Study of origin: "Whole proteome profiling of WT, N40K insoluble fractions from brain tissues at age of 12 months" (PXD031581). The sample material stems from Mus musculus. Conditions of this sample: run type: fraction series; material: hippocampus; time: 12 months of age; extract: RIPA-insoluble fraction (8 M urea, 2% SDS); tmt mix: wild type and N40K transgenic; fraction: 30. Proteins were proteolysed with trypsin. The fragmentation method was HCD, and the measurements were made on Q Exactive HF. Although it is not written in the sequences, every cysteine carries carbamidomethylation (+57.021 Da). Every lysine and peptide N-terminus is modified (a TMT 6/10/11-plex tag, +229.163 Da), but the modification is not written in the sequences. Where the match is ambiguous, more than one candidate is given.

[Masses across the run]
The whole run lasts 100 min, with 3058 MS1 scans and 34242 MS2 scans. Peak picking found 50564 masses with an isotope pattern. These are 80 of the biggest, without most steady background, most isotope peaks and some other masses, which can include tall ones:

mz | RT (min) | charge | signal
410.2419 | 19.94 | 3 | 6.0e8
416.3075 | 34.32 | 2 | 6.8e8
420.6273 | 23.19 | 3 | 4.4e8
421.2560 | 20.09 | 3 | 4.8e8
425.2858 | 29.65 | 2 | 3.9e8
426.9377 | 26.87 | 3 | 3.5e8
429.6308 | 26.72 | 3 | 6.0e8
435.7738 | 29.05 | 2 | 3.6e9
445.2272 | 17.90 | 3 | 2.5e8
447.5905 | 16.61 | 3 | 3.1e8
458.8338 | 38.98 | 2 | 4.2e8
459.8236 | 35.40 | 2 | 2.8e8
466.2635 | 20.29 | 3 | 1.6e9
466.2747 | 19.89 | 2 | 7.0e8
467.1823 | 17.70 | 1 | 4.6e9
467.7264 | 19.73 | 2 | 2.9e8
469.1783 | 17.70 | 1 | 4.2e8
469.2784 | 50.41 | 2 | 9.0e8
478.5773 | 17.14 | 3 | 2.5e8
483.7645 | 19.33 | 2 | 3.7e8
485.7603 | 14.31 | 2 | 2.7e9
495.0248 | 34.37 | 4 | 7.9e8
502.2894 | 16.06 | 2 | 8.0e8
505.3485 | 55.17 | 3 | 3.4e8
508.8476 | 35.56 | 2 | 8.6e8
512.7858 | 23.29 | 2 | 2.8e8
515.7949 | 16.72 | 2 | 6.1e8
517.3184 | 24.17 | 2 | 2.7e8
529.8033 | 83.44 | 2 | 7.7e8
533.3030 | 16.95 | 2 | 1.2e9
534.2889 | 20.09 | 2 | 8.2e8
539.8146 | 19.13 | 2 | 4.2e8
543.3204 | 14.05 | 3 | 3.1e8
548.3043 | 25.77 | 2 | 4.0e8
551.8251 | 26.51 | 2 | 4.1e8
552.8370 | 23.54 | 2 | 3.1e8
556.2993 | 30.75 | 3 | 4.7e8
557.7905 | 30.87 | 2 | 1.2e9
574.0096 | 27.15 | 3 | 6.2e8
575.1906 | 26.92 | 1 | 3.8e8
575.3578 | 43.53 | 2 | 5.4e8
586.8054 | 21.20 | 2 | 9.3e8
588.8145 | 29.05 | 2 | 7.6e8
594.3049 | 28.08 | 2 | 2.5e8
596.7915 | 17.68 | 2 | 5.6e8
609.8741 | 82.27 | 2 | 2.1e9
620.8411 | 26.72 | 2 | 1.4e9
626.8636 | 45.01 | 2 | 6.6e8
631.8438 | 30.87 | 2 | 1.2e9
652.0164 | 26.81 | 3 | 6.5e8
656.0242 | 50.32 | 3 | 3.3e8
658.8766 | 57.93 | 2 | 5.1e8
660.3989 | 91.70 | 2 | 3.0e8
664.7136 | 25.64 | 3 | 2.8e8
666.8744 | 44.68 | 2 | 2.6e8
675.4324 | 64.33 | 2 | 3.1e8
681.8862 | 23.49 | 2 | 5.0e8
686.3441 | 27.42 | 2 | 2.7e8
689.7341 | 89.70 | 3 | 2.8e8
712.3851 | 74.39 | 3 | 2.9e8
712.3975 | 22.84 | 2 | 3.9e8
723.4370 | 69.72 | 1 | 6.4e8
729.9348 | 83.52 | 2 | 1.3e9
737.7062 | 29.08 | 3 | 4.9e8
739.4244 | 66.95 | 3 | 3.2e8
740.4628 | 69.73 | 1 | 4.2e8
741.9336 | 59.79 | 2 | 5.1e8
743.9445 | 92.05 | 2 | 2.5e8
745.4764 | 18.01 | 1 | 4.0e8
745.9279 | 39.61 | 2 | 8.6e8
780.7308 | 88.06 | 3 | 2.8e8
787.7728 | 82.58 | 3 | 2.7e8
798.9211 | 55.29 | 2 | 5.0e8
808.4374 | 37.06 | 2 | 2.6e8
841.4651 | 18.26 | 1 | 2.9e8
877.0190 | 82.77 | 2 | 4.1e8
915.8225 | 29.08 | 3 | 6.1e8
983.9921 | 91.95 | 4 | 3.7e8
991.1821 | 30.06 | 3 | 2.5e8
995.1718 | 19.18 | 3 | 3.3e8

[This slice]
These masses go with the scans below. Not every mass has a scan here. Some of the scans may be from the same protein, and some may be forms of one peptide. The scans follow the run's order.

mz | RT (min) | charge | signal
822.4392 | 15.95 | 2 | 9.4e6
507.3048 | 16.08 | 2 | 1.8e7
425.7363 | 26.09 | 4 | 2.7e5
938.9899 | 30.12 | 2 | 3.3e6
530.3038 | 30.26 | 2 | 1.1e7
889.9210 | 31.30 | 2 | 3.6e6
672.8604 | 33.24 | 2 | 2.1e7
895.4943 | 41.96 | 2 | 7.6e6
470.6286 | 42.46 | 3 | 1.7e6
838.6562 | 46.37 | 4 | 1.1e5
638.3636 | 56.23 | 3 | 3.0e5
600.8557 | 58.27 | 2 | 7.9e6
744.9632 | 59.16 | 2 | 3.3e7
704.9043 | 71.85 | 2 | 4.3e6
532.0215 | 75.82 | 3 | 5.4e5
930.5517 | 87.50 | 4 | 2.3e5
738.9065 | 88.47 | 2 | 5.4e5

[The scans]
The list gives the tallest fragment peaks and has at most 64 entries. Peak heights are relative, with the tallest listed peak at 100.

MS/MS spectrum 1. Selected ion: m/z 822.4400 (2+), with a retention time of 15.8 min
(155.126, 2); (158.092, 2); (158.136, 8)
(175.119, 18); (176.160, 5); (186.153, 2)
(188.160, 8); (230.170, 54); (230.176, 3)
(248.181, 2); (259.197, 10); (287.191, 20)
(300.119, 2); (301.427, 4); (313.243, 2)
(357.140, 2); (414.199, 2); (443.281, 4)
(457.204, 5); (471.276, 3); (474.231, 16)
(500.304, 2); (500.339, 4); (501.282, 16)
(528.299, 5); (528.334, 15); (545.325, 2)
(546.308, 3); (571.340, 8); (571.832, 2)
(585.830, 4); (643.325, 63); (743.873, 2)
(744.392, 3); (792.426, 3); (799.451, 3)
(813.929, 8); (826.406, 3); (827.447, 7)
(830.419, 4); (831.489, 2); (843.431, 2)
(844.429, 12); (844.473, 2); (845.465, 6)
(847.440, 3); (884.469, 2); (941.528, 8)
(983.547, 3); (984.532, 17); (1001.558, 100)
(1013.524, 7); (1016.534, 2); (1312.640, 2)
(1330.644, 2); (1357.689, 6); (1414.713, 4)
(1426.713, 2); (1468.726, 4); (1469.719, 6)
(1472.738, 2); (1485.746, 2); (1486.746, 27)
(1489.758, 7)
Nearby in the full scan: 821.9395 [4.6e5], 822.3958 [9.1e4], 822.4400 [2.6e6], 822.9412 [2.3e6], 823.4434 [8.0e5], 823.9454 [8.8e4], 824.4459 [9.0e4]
Peak labels: [(175.119, "y1 +R"), (474.231, "y4 +P(+15.99)GE"), (831.489, "y5 +K"), (1001.558, "y7 +P(+15.99)G"), (501.282, "y7++"), (1357.689, "y11"), (287.191, "b1 +G"), (471.276, "b3 +PS"), (528.299, "b4 +G"), (643.325, "b5 +D"), (585.830, "b8++ +P(+15.99)GK"), (158.092, "y1-NH3"), (457.204, "y4-NH3"), (983.547, "y7-H2O"), (984.532, "y7-NH3"), (259.197, "a1"), (443.281, "a3"), (500.304, "a4"), (813.929, "p-NH3++"), (300.119, "int P(+15.99)GE"), (357.140, "int PSGD"), (528.334, "int P(+15.99)GK"), (827.447, "int P(+15.99)GKP(+15.99)GE"), (230.170, "whole tag")]
Top candidate: GPSGDP(+15.99)GKP(+15.99)GER
ID confidence: 75%
Also possible: nothing close
Source protein: Collagen alpha-2(I) chain (Col1a2, Q01149), if the peptide is right

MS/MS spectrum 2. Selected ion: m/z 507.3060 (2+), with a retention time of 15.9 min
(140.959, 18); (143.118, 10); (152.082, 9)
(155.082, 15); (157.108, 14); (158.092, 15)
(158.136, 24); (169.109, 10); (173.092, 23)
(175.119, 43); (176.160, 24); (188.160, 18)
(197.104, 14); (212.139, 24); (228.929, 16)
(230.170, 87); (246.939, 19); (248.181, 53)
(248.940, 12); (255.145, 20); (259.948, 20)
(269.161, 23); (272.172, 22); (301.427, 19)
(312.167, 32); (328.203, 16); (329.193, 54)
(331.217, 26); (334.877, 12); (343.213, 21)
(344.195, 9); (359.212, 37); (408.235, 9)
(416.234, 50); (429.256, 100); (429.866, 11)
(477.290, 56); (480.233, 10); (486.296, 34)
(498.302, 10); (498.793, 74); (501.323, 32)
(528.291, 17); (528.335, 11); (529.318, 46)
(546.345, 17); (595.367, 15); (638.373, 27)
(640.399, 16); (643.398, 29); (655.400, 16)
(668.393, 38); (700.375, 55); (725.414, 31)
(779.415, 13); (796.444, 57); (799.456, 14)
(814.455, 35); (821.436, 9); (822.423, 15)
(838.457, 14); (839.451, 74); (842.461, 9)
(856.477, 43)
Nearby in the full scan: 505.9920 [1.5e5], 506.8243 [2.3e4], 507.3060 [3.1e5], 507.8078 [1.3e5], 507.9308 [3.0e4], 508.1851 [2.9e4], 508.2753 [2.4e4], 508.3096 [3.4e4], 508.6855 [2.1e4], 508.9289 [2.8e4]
Peak labels: [(175.119, "y1 +R"), (272.172, "y2 +P"), (329.193, "y3 +G"), (655.400, "y6 +GIR"), (328.203, "y6++"), (359.212, "b1 +E"), (416.234, "b2 +G"), (529.318, "b3 +I"), (343.213, "b4++ +R"), (157.108, "y1-H2O"), (158.092, "y1-NH3"), (255.145, "y2-NH3"), (312.167, "y3-NH3"), (638.373, "y6-NH3"), (668.393, "b4-NH3"), (725.414, "b5-NH3"), (331.217, "a1"), (501.323, "a3"), (498.302, "p-H2O++"), (498.793, "p-NH3++"), (230.170, "whole tag")]
Top candidate: EGIRGPR
ID confidence: 99%
Also possible: nothing close
Source protein: Collagen alpha-2(I) chain (Col1a2, Q01149)

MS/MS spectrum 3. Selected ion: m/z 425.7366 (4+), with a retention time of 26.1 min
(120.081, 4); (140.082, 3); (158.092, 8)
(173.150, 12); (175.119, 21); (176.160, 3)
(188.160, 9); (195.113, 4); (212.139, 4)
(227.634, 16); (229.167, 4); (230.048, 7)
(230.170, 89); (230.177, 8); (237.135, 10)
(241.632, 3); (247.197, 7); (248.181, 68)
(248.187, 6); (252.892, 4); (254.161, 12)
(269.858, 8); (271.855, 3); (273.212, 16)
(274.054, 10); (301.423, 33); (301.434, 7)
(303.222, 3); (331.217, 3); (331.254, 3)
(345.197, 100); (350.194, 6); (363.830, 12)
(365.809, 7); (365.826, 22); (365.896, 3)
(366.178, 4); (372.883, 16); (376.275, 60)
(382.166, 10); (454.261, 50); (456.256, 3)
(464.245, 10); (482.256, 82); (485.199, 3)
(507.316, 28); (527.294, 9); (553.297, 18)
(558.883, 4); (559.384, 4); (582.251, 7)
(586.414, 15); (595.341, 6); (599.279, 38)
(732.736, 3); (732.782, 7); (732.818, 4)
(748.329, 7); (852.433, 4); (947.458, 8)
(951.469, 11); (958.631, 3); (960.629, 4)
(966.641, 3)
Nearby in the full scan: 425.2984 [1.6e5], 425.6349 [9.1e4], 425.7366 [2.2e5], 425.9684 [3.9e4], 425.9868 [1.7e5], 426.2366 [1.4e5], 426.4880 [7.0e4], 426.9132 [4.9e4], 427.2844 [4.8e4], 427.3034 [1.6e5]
Peak labels: [(376.275, "y1 +K"), (507.316, "y2 +M"), (254.161, "y2++"), (852.433, "y5 +ETD"), (553.297, "y7++ +PR"), (345.197, "b1 +D"), (482.256, "b2 +H"), (241.632, "b2++"), (595.341, "b3 +I"), (464.245, "b2-H2O"), (454.261, "a2"), (599.279, "int PRETD"), (230.170, "whole tag")]
Top candidate: DHIPRETDMK
ID confidence: 99%
Also possible: nothing close
Source protein: Nck-associated protein 1 (Nckap1, P28660)

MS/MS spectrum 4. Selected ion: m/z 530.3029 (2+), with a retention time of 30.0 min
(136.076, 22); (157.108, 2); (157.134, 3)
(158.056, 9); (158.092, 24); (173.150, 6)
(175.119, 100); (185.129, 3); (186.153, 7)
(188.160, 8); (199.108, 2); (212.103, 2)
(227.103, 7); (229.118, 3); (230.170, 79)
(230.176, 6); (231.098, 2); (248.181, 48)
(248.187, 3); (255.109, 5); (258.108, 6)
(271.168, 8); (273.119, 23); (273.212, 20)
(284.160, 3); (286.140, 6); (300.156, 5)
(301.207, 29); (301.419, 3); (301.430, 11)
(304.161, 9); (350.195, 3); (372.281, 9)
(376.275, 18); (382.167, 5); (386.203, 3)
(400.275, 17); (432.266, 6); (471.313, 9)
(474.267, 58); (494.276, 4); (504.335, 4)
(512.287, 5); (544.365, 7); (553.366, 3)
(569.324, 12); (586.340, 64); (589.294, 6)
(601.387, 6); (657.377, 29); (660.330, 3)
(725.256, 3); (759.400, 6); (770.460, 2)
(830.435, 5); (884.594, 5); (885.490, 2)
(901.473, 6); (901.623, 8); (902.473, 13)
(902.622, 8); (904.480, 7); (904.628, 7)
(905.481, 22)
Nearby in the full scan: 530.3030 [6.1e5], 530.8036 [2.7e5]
Peak labels: [(175.119, "y1 +R"), (474.267, "y4 +ALN(+0.98)"), (589.294, "y5 +D"), (660.330, "y6 +A"), (759.400, "y7 +V"), (301.207, "b1 +A"), (400.275, "b2 +V"), (471.313, "b3 +A"), (586.340, "b4 +D"), (657.377, "b5 +A"), (770.460, "b6 +L"), (885.490, "b7 +N(+0.98)"), (157.108, "y1-H2O"), (158.092, "y1-NH3"), (273.119, "y2-NH3"), (386.203, "y3-NH3"), (273.212, "a1"), (372.281, "a2"), (157.134, "int AL-CO"), (185.129, "int AL"), (229.118, "int LN(+0.98)"), (258.108, "int ADA"), (286.140, "int VAD"), (300.156, "int DAL"), (230.170, "whole tag")]
Top candidate: AVADALN(+0.98)R
ID confidence: 99%
Also possible: nothing close
Source protein: Microtubule-associated protein 6 (Map6, Q7TSJ2)

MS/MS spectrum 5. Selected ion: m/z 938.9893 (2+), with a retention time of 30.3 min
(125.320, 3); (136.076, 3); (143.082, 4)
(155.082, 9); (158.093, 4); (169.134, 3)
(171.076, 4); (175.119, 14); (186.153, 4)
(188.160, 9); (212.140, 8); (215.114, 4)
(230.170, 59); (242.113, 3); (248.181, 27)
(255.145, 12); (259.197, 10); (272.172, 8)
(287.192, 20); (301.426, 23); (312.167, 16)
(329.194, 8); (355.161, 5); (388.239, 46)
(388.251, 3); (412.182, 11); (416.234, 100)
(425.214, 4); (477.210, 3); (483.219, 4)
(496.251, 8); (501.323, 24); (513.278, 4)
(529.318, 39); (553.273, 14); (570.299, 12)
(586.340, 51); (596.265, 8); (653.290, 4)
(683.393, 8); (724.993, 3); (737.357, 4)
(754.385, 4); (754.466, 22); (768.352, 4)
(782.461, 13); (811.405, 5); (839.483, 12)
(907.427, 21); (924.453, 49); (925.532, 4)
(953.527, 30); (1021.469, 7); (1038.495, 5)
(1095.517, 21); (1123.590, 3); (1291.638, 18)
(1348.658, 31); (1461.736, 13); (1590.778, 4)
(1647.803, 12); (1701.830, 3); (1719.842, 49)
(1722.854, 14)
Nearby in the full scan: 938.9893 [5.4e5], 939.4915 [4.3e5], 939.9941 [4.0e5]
Peak labels: [(175.119, "y1 +R"), (272.172, "y2 +P"), (329.194, "y3 +G"), (513.278, "y5 +P(+15.99)A"), (570.299, "y6 +G"), (754.385, "y8 +P(+15.99)A"), (811.405, "y9 +G"), (924.453, "y10 +P(+15.99)"), (1038.495, "y11 +N"), (1095.517, "y12 +G"), (1291.638, "y14 +PV"), (1348.658, "y15 +G"), (1461.736, "y16 +L"), (1590.778, "y17 +E"), (287.192, "b1 +G"), (416.234, "b2 +E"), (529.318, "b3 +L"), (586.340, "b4 +G"), (683.393, "b5 +P"), (782.461, "b6 +V"), (839.483, "b7 +G"), (953.527, "b8 +N"), (1123.590, "b10 +P(+15.99)G"), (158.093, "y1-NH3"), (255.145, "y2-NH3"), (312.167, "y3-NH3"), (496.251, "y5-NH3"), (553.273, "y6-NH3"), (737.357, "y8-NH3"), (907.427, "y10-NH3"), (1021.469, "y11-NH3"), (259.197, "a1"), (388.239, "a2"), (501.323, "a3"), (754.466, "a6"), (925.532, "a8"), (143.082, "int P(+15.99)G-CO"), (155.082, "int GP"), (171.076, "int P(+15.99)G"), (242.113, "int GP(+15.99)A"), (355.161, "int P(+15.99)GP(+15.99)A"), (412.182, "int P(+15.99)GP(+15.99)AG"), (483.219, "int P(+15.99)AGP(+15.99)AG"), (230.170, "whole tag")]
Top candidate: GELGPVGNP(+15.99)GP(+15.99)AGP(+15.99)AGPR
ID confidence: 75%
Also possible: nothing close
Source protein: Collagen alpha-2(I) chain (Col1a2, Q01149), if the peptide is right

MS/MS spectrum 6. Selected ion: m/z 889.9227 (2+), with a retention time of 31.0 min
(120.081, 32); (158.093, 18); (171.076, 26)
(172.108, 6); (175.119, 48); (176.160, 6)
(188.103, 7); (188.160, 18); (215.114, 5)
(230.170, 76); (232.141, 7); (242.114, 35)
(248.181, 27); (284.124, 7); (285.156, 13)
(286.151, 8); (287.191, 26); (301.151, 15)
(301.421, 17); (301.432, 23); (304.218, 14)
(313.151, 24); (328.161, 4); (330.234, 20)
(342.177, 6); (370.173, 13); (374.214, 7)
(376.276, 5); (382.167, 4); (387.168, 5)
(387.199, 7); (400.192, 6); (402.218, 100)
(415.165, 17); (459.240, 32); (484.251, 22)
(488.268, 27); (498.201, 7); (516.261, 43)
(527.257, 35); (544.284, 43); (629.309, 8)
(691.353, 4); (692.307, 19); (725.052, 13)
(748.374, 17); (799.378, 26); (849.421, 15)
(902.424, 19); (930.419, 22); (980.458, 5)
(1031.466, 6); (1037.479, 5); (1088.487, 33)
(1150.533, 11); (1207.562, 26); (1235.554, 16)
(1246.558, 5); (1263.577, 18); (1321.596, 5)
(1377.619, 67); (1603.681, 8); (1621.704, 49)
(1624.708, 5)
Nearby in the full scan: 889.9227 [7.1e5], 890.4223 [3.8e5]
Peak labels: [(175.119, "y1 +R"), (232.141, "y2 +G"), (374.214, "y4 +AA"), (544.284, "y6 +P(+15.99)G"), (691.353, "y7 +F"), (748.374, "y8 +G"), (849.421, "y9 +T"), (980.458, "y10 +M"), (1037.479, "y11 +G"), (1150.533, "y12 +P(+15.99)"), (1263.577, "y13 +P(+15.99)"), (1377.619, "y15 +GG"), (287.191, "b1 +G"), (402.218, "b2 +D"), (459.240, "b3 +G"), (516.261, "b4 +G"), (629.309, "b5 +P(+15.99)"), (799.378, "b7 +P(+15.99)G"), (930.419, "b8 +M"), (1031.466, "b9 +T"), (1088.487, "b10 +G"), (1235.554, "b11 +F"), (158.093, "y1-NH3"), (215.114, "y2-NH3"), (286.151, "y3-NH3"), (527.257, "y6-NH3"), (1246.558, "y13-NH3"), (488.268, "a4"), (902.424, "a8"), (1207.562, "a11"), (171.076, "int GP(+15.99)"), (242.114, "int P(+15.99)GA"), (284.124, "int GP(+15.99)P(+15.99)"), (313.151, "int P(+15.99)GAA"), (370.173, "int P(+15.99)GAAG"), (415.165, "int P(+15.99)P(+15.99)GM"), (120.081, "immonium F"), (230.170, "whole tag")]
Top candidate: GDGGP(+15.99)P(+15.99)GMTGFP(+15.99)GAAGR
ID confidence: 75%
Also possible: nothing close
Source protein: Collagen alpha-2(I) chain (Col1a2, Q01149), if the peptide is right

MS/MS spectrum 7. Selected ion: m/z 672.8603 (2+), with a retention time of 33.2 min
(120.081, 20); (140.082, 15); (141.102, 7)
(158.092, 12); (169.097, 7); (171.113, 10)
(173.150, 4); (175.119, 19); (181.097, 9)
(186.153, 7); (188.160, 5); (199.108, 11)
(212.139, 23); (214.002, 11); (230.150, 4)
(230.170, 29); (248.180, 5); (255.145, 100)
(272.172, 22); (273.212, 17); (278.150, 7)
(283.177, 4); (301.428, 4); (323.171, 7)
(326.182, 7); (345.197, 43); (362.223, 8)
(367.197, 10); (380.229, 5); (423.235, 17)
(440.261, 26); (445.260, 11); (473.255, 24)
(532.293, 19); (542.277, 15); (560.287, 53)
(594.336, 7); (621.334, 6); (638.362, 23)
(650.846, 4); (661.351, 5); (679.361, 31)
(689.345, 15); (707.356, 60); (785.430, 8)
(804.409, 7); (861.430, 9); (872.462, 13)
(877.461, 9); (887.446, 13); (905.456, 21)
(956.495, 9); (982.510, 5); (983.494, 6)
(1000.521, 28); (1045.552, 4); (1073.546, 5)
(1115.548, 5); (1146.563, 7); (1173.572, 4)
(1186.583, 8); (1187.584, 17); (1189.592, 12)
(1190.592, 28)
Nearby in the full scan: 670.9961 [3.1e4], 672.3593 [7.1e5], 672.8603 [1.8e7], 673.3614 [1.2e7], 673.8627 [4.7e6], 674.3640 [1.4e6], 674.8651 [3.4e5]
Peak labels: [(175.119, "y1 +R"), (272.172, "y2 +P"), (440.261, "y4 +PA"), (638.362, "y6 +PT"), (785.430, "y7 +F"), (872.462, "y8 +S"), (1000.521, "y9 +Q"), (345.197, "b1 +D"), (473.255, "b2 +Q"), (560.287, "b3 +S"), (707.356, "b4 +F"), (804.409, "b5 +P"), (905.456, "b6 +T"), (1073.546, "b8 +PA"), (158.092, "y1-NH3"), (255.145, "y2-NH3"), (326.182, "y3-NH3"), (423.235, "y4-NH3"), (621.334, "y6-NH3"), (982.510, "y9-H2O"), (983.494, "y9-NH3"), (542.277, "b3-H2O"), (689.345, "b4-H2O"), (887.446, "b6-H2O"), (445.260, "a2"), (532.293, "a3"), (679.361, "a4"), (877.461, "a6"), (1045.552, "a8"), (141.102, "int PA-CO"), (169.097, "int PA"), (171.113, "int PT-CO"), (181.097, "int PT-H2O"), (199.108, "int PT"), (367.197, "int PTPA"), (120.081, "immonium F"), (230.170, "whole tag")]
Top candidate: DQSFPTPAPR
ID confidence: 99%
Also possible: nothing close
Source protein: Microtubule-associated protein 6 (Map6, Q7TSJ2)

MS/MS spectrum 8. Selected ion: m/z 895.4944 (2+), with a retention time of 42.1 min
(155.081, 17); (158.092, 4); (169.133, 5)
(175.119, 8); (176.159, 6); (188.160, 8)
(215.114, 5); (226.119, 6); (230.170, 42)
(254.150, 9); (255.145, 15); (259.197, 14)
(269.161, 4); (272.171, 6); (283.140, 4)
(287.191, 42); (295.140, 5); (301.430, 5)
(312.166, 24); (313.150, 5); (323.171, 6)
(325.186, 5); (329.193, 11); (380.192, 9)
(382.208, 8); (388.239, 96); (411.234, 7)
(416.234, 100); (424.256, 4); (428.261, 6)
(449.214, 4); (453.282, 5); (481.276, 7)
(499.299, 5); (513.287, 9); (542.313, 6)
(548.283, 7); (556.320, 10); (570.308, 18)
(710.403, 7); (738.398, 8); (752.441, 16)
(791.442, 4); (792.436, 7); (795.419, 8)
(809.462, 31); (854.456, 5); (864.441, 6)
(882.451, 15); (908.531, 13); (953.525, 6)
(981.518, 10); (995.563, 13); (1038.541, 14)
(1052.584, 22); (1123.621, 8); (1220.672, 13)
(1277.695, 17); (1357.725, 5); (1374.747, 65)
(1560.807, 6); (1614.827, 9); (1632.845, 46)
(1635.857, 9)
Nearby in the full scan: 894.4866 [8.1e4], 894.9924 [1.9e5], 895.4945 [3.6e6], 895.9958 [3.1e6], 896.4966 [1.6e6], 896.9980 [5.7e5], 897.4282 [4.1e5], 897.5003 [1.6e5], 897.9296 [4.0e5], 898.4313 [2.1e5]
Peak labels: [(175.119, "y1 +R"), (272.171, "y2 +P"), (329.193, "y3 +G"), (428.261, "y4 +V"), (499.299, "y5 +A"), (556.320, "y6 +G"), (752.441, "y8 +PV"), (809.462, "y9 +G"), (908.531, "y10 +V"), (995.563, "y11 +S"), (1052.584, "y12 +G"), (1123.621, "y13 +A"), (1220.672, "y14 +P"), (1277.695, "y15 +G"), (1374.747, "y16 +P"), (287.191, "b1 +G"), (416.234, "b2 +E"), (513.287, "b3 +P"), (570.308, "b4 +G"), (738.398, "b6 +PA"), (795.419, "b7 +G"), (882.451, "b8 +S"), (981.518, "b9 +V"), (1038.541, "b10 +G"), (158.092, "y1-NH3"), (255.145, "y2-NH3"), (312.166, "y3-NH3"), (411.234, "y4-NH3"), (792.436, "y9-NH3"), (1357.725, "y16-NH3"), (864.441, "b8-H2O"), (259.197, "a1"), (388.239, "a2"), (542.313, "a4"), (710.403, "a6"), (854.456, "a8"), (953.525, "a9"), (155.081, "int PG"), (226.119, "int GPA"), (254.150, "int VGP"), (283.140, "int GPAG"), (313.150, "int PAGS"), (323.171, "int PGPA"), (325.186, "int PVGA"), (380.192, "int PGPAG"), (424.256, "int PVGAV"), (481.276, "int PVGAVG"), (230.170, "whole tag")]
Top candidate: GEPGPAGSVGPVGAVGPR
ID confidence: 99%
Also possible: nothing close
Source protein: Collagen alpha-2(I) chain (Col1a2, Q01149)

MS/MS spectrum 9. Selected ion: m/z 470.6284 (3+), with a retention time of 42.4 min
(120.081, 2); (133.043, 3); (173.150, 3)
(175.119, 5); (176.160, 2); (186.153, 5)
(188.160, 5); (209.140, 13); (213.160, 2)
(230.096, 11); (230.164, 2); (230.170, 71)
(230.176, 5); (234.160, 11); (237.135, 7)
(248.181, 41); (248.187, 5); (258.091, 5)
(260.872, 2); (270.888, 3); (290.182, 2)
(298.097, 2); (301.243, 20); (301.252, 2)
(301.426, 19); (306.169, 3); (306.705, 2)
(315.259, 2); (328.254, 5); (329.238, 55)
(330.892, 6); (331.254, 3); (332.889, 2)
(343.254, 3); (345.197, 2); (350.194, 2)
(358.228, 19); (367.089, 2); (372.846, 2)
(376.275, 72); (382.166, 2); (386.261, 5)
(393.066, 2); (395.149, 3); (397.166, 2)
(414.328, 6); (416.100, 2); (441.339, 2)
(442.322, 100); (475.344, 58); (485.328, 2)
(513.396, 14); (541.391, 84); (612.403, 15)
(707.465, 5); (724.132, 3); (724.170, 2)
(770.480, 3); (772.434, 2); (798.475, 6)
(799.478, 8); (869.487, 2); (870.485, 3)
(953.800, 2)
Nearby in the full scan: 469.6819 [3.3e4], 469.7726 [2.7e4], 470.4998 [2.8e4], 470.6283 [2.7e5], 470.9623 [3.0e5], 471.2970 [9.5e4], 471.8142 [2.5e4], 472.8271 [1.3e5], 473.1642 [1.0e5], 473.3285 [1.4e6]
Peak labels: [(376.275, "y1 +K"), (475.344, "y2 +V"), (612.403, "y3 +H"), (306.705, "y3++"), (772.434, "y4 +C"), (869.487, "y5 +P"), (329.238, "b1 +V"), (442.322, "b2 +L"), (541.391, "b3 +V"), (798.475, "b5 +PC"), (301.243, "a1"), (414.328, "a2"), (513.396, "a3"), (770.480, "a5"), (209.140, "int HV-CO"), (213.160, "int LV"), (230.096, "int PC-CO"), (237.135, "int HV"), (258.091, "int PC"), (298.097, "int CH"), (395.149, "int PCH"), (397.166, "int CHV"), (133.043, "immonium C(cam)"), (230.170, "whole tag")]
Top candidate: VLVPCHVK
ID confidence: 99%
Also possible: nothing close
Source protein: Nicolin-1 (Nicn1, Q9CQM0)

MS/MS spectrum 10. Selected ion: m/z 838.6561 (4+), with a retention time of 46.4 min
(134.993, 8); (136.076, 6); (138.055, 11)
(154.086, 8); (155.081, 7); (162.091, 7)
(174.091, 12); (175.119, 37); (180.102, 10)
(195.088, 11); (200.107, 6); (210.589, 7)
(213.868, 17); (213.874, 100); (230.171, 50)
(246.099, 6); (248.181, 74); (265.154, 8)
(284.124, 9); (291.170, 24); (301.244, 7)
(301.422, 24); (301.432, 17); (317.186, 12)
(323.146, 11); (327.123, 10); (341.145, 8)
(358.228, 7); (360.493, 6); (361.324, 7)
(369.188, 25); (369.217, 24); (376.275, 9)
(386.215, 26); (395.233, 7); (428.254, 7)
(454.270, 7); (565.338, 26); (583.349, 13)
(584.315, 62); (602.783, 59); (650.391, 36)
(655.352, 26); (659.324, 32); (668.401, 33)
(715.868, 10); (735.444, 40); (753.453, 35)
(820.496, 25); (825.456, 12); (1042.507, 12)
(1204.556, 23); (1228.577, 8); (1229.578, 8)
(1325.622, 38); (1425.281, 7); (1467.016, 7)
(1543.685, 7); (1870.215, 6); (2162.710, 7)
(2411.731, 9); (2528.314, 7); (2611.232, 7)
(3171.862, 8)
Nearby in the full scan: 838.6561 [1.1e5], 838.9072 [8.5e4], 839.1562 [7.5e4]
Peak labels: [(175.119, "y1 +R"), (386.215, "y3 +PN"), (584.315, "y5 +PT"), (655.352, "y6 +A"), (825.456, "y8 +GL"), (1042.507, "y10 +GC"), (1228.577, "y12 +GE"), (1325.622, "y13 +P"), (1204.556, "b9"), (602.783, "b9++"), (659.324, "b10++ +I"), (715.868, "b11++ +L"), (369.188, "y3-NH3"), (583.349, "b4-H2O"), (284.124, "int PGE"), (323.146, "int QHG"), (341.145, "int PGEG"), (230.171, "whole tag"), (1229.578, "y12 iso1")]
Top candidate: RAGSQECADILIQHGCPGEGCGLAPTPNR via the M+1 peak
ID confidence: 85%
Also possible: nothing close
Source protein: Arf-GAP with GTPase, ANK repeat and PH domain-containing protein 3 (Agap3, Q8VHH5)

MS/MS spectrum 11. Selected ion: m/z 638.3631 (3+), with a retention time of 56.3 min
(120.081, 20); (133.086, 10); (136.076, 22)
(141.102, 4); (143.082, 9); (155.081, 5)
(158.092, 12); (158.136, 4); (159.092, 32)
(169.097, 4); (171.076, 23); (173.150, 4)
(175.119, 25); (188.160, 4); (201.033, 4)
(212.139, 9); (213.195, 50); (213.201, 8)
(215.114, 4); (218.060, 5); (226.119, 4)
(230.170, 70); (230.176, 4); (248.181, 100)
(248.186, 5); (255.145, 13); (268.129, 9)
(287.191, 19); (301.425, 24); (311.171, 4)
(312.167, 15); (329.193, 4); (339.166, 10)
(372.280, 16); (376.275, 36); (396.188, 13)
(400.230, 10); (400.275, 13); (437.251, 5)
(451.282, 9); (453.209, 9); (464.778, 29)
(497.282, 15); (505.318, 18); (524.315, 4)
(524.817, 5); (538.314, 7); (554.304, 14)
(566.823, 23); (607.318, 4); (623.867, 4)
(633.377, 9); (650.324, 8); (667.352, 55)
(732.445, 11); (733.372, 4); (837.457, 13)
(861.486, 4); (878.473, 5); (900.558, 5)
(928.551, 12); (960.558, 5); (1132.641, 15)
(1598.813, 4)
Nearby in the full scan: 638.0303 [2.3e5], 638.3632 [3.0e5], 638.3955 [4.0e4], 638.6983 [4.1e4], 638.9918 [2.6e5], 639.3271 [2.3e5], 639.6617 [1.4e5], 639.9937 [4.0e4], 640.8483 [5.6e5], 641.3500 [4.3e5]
Peak labels: [(175.119, "y1 +R"), (329.193, "y3 +GP"), (400.230, "y4 +A"), (497.282, "y5 +P"), (554.304, "y6 +G"), (287.191, "b1 +G"), (400.275, "b2 +L"), (158.092, "y1-NH3"), (255.145, "y2-NH3"), (312.167, "y3-NH3"), (1132.641, "b10-NH3"), (566.823, "b10-NH3++"), (861.486, "b17-NH3++"), (372.280, "a2"), (226.119, "int GPA"), (230.170, "whole tag")]
Top candidate: GLPGIDGRPGPIGPAGPR
ID confidence: 85%
Also possible: nothing close
Source protein: Collagen alpha-2(I) chain (Col1a2, Q01149)

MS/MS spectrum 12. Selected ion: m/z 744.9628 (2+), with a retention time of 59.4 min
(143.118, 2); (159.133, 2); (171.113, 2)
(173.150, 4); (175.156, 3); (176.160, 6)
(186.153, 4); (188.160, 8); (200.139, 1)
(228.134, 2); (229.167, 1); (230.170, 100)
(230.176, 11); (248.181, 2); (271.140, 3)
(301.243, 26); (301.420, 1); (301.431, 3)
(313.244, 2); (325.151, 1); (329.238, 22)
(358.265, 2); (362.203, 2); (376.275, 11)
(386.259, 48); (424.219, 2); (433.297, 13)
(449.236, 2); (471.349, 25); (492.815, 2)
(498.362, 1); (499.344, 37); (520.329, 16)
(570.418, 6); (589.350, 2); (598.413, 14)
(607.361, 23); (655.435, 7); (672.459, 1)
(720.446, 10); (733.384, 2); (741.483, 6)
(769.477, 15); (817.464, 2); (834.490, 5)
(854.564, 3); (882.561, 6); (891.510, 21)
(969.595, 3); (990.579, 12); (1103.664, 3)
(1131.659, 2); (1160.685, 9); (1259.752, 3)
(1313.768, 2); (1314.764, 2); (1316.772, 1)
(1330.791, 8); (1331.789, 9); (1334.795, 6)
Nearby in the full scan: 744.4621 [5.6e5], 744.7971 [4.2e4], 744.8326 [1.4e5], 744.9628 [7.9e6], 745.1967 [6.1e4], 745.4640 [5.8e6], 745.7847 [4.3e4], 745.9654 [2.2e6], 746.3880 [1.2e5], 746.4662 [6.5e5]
Peak labels: [(376.275, "y1 +K"), (433.297, "y2 +G"), (520.329, "y3 +S"), (607.361, "y4 +S"), (720.446, "y5 +L"), (834.490, "y6 +N"), (891.510, "y7 +G"), (990.579, "y8 +V"), (1103.664, "y9 +I"), (1160.685, "y10 +G"), (329.238, "b1 +V"), (386.259, "b2 +G"), (499.344, "b3 +I"), (598.413, "b4 +V"), (655.435, "b5 +G"), (769.477, "b6 +N"), (882.561, "b7 +L"), (969.595, "b8 +S"), (589.350, "y4-H2O"), (817.464, "y6-NH3"), (301.243, "a1"), (358.265, "a2"), (471.349, "a3"), (570.418, "a4"), (741.483, "a6"), (854.564, "a7"), (143.118, "int GI-CO"), (171.113, "int GI"), (200.139, "int NL-CO"), (228.134, "int NL"), (271.140, "int VGN"), (230.170, "whole tag")]
Top candidate: VGIVGNLSSGK
ID confidence: 99%
Also possible: nothing close
Source protein: Arf-GAP with GTPase, ANK repeat and PH domain-containing protein 3 (Agap3, Q8VHH5)

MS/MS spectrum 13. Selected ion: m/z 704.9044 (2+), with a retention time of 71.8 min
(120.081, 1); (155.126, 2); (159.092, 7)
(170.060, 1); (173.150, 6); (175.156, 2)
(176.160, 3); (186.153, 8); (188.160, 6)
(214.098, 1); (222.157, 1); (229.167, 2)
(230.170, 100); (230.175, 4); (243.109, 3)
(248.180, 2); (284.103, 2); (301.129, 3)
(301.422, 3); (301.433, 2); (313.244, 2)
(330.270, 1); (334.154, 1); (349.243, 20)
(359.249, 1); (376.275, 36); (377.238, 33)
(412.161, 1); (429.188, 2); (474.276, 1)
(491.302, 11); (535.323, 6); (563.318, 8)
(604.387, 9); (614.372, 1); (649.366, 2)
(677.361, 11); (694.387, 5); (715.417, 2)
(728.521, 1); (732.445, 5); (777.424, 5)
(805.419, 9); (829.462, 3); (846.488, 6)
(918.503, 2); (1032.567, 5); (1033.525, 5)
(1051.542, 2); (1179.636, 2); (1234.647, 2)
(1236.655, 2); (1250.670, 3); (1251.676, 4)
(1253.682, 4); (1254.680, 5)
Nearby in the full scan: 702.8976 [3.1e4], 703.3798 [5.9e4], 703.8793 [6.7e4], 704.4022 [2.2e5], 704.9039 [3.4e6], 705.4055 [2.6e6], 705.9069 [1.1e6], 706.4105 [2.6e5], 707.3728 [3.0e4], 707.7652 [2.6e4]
Peak labels: [(376.275, "y1 +K"), (491.302, "y2 +D"), (604.387, "y3 +L"), (732.445, "y4 +Q"), (846.488, "y5 +N"), (1032.567, "y6 +W"), (377.238, "b1 +F"), (563.318, "b2 +W"), (677.361, "b3 +N"), (805.419, "b4 +Q"), (918.503, "b5 +L"), (1033.525, "b6 +D"), (359.249, "y1-NH3"), (474.276, "y2-NH3"), (715.417, "y4-NH3"), (829.462, "y5-NH3"), (349.243, "a1"), (535.323, "a2"), (649.366, "a3"), (777.424, "a4"), (243.109, "int NQ"), (301.129, "int WN"), (429.188, "int WNQ"), (120.081, "immonium F"), (159.092, "immonium W"), (230.170, "whole tag")]
Top candidate: FWNQLDK
ID confidence: 99%
Also possible: nothing close
Source protein: Microtubule-associated protein 6 (Map6, Q7TSJ2)

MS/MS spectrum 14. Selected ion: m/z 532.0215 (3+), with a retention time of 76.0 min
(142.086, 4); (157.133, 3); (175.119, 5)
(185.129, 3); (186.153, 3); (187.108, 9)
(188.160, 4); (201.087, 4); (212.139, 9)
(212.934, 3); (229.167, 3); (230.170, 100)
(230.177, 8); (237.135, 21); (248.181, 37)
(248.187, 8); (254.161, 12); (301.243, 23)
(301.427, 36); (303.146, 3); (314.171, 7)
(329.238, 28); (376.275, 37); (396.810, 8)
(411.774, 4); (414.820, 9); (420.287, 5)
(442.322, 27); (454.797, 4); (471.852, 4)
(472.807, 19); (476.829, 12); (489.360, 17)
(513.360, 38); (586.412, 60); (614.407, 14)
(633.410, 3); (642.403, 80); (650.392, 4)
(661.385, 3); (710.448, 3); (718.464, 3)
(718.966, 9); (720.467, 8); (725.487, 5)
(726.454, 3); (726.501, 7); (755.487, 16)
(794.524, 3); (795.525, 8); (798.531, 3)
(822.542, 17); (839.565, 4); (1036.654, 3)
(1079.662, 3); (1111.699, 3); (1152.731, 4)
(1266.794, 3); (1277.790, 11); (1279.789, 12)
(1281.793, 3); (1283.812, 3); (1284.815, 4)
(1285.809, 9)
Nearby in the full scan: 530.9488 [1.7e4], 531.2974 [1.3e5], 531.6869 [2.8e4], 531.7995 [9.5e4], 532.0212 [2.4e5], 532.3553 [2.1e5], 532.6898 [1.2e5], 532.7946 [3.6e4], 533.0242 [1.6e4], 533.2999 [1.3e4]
Peak labels: [(376.275, "y1 +K"), (489.360, "y2 +L"), (586.412, "y3 +P"), (839.565, "y5 +PR"), (420.287, "y5++"), (476.829, "y6++ +I"), (1152.731, "y8 +AE"), (633.410, "y9++ +L"), (329.238, "b1 +V"), (442.322, "b2 +L"), (513.360, "b3 +A"), (642.403, "b4 +E"), (755.487, "b5 +I"), (725.487, "y4-NH3"), (822.542, "y5-NH3"), (411.774, "y5-NH3++"), (301.243, "a1"), (614.407, "a4"), (157.133, "int LA-CO"), (185.129, "int LA"), (201.087, "int AE"), (254.161, "int PR"), (314.171, "int LAE"), (230.170, "whole tag")]
Top candidate: VLAEIPRPLK
ID confidence: 99%
Also possible: nothing close
Source protein: RelA-associated inhibitor (Ppp1r13l, Q5I1X5)

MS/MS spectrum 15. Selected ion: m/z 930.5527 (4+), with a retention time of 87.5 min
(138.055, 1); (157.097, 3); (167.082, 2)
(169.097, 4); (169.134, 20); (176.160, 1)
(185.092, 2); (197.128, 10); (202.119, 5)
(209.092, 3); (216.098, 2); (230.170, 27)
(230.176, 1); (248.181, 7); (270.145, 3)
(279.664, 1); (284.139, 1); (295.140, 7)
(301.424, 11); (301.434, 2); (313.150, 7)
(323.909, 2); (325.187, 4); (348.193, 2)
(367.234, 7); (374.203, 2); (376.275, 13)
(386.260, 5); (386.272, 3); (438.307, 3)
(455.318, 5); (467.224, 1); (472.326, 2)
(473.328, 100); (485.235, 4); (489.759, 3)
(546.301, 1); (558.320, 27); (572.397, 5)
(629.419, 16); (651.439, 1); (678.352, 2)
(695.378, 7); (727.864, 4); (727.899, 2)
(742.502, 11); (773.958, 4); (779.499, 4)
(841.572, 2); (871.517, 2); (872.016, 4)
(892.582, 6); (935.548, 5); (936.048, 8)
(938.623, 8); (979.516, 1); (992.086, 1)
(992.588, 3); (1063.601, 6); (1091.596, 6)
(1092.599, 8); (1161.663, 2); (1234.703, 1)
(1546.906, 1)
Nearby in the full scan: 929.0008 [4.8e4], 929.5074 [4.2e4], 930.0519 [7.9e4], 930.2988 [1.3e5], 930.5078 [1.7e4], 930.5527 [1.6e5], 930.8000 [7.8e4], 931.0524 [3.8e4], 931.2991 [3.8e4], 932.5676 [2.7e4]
Peak labels: [(376.275, "y1 +K"), (473.328, "y2 +P"), (572.397, "y3 +V"), (629.419, "y4 +G"), (742.502, "y5 +L"), (841.572, "y6 +V"), (938.623, "y7 +P"), (386.272, "b1 +R"), (558.320, "b3 +GD"), (279.664, "b3++"), (695.378, "b4 +H"), (348.193, "b4++"), (489.759, "b6++ +PW"), (1091.596, "b7 +I"), (546.301, "b7++"), (871.517, "b11++"), (935.548, "b12++ +Q"), (992.086, "b13++ +I"), (455.318, "y2-H2O"), (678.352, "b4-NH3"), (1161.663, "b17-NH3++"), (1063.601, "a7"), (157.097, "int GV"), (167.082, "int PS-H2O"), (169.097, "int PA"), (169.134, "int PV-CO"), (185.092, "int PS"), (197.128, "int PV"), (216.098, "int SQ"), (270.145, "int PAT"), (284.139, "int PW"), (295.140, "int SQP-H2O"), (313.150, "int SQP"), (325.187, "int PVQ"), (367.234, "int PVLG"), (485.235, "int PATSQ"), (651.439, "int PKPV"), (779.499, "int PKPVQ"), (892.582, "int PKPVQI"), (230.170, "whole tag"), (872.016, "b11++ iso1"), (936.048, "b12++ iso1"), (992.588, "b13++ iso1"), (1092.599, "b7 iso1")]
Top candidate: RGDHPWIPKPVQIPATSQPSQPVLGVPK via the M+2 peak
ID confidence: 95%
Also possible: nothing close
Source protein: Microtubule-associated protein 6 (Map6, Q7TSJ2)

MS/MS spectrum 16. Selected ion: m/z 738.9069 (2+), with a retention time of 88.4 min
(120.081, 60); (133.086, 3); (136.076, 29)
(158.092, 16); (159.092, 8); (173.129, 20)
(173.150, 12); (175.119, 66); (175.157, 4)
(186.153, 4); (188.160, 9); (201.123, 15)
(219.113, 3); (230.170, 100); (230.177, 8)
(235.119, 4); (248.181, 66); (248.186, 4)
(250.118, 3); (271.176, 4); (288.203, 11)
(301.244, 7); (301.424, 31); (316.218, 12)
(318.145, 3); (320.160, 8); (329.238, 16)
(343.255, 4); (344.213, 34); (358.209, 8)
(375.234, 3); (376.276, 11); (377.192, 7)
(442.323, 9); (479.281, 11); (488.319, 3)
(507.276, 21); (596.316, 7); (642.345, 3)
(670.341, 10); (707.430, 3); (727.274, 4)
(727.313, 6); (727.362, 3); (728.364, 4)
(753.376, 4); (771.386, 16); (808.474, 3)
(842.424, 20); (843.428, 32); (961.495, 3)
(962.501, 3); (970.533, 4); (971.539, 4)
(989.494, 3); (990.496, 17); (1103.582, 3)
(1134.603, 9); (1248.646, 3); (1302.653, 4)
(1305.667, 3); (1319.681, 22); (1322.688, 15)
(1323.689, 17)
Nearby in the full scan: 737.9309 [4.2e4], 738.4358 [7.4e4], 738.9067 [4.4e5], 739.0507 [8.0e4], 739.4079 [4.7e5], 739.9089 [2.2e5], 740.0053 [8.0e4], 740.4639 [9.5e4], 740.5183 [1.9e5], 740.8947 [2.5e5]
Peak labels: [(175.119, "y1 +R"), (288.203, "y2 +I"), (375.234, "y3 +S"), (488.319, "y4 +L"), (970.533, "y8"), (344.213, "b1 +N"), (507.276, "b2 +Y"), (670.341, "b3 +Y"), (771.386, "b4 +T"), (842.424, "b5 +A"), (989.494, "b6 +F"), (158.092, "y1-NH3"), (271.176, "y2-NH3"), (358.209, "y3-NH3"), (753.376, "b4-H2O"), (316.218, "a1"), (479.281, "a2"), (642.345, "a3"), (961.495, "a6"), (320.160, "int TAF"), (120.081, "immonium F"), (136.076, "immonium Y"), (230.170, "whole tag"), (962.501, "a6 iso1"), (971.539, "y8 iso1")]
Top candidate: NYYTAFLSIR
ID confidence: 99%
Also possible: nothing close
Source protein: Nicolin-1 (Nicn1, Q9CQM0)

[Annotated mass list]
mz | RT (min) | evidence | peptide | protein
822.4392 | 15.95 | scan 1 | GPSGDP(+15.99)GKP(+15.99)GER (uncertain) | Col1a2, if the peptide is right
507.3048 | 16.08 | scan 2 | EGIRGPR | Col1a2
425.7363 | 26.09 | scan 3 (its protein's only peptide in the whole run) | DHIPRETDMK | Nckap1 (rests on one peptide)
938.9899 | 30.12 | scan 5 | GELGPVGNP(+15.99)GP(+15.99)AGP(+15.99)AGPR (uncertain) | Col1a2, if the peptide is right
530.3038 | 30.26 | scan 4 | AVADALN(+0.98)R | Map6
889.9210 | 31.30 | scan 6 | GDGGP(+15.99)P(+15.99)GMTGFP(+15.99)GAAGR (uncertain) | Col1a2, if the peptide is right
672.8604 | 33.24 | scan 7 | DQSFPTPAPR | Map6
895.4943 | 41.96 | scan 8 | GEPGPAGSVGPVGAVGPR | Col1a2
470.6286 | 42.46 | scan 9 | VLVPCHVK | Nicn1
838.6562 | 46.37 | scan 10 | RAGSQECADILIQHGCPGEGCGLAPTPNR via the M+1 peak | Agap3
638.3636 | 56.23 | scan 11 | GLPGIDGRPGPIGPAGPR | Col1a2
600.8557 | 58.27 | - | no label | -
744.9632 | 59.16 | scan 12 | VGIVGNLSSGK | Agap3
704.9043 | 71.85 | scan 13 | FWNQLDK | Map6
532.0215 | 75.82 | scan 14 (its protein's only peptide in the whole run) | VLAEIPRPLK | Ppp1r13l (rests on one peptide)
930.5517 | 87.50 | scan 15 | RGDHPWIPKPVQIPATSQPSQPVLGVPK via the M+2 peak | Map6
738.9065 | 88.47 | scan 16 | NYYTAFLSIR | Nicn1

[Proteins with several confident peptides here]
- Scans 2, 8 and 11: 3 peptides of Collagen alpha-2(I) chain (Col1a2, Q01149). These scans cover residues 475-492, 822-828 and 985-1002 of its 1372 residues. Scans 1, 5 and 6 may belong here too.
- Scans 4, 7, 13 and 15: 4 peptides of Microtubule-associated protein 6 (Map6, Q7TSJ2). These scans cover residues 15-21, 166-193, 409-416 and 707-716 of its 906 residues.
- Scans 9 and 16: 2 peptides of Nicolin-1 (Nicn1, Q9CQM0). These scans cover residues 4-11 and 52-61 of its 213 residues.
- Scans 10 and 12: 2 peptides of Arf-GAP with GTPase, ANK repeat and PH domain-containing protein 3 (Agap3, Q8VHH5). These scans cover residues 129-139 and 863-891 of its 910 residues.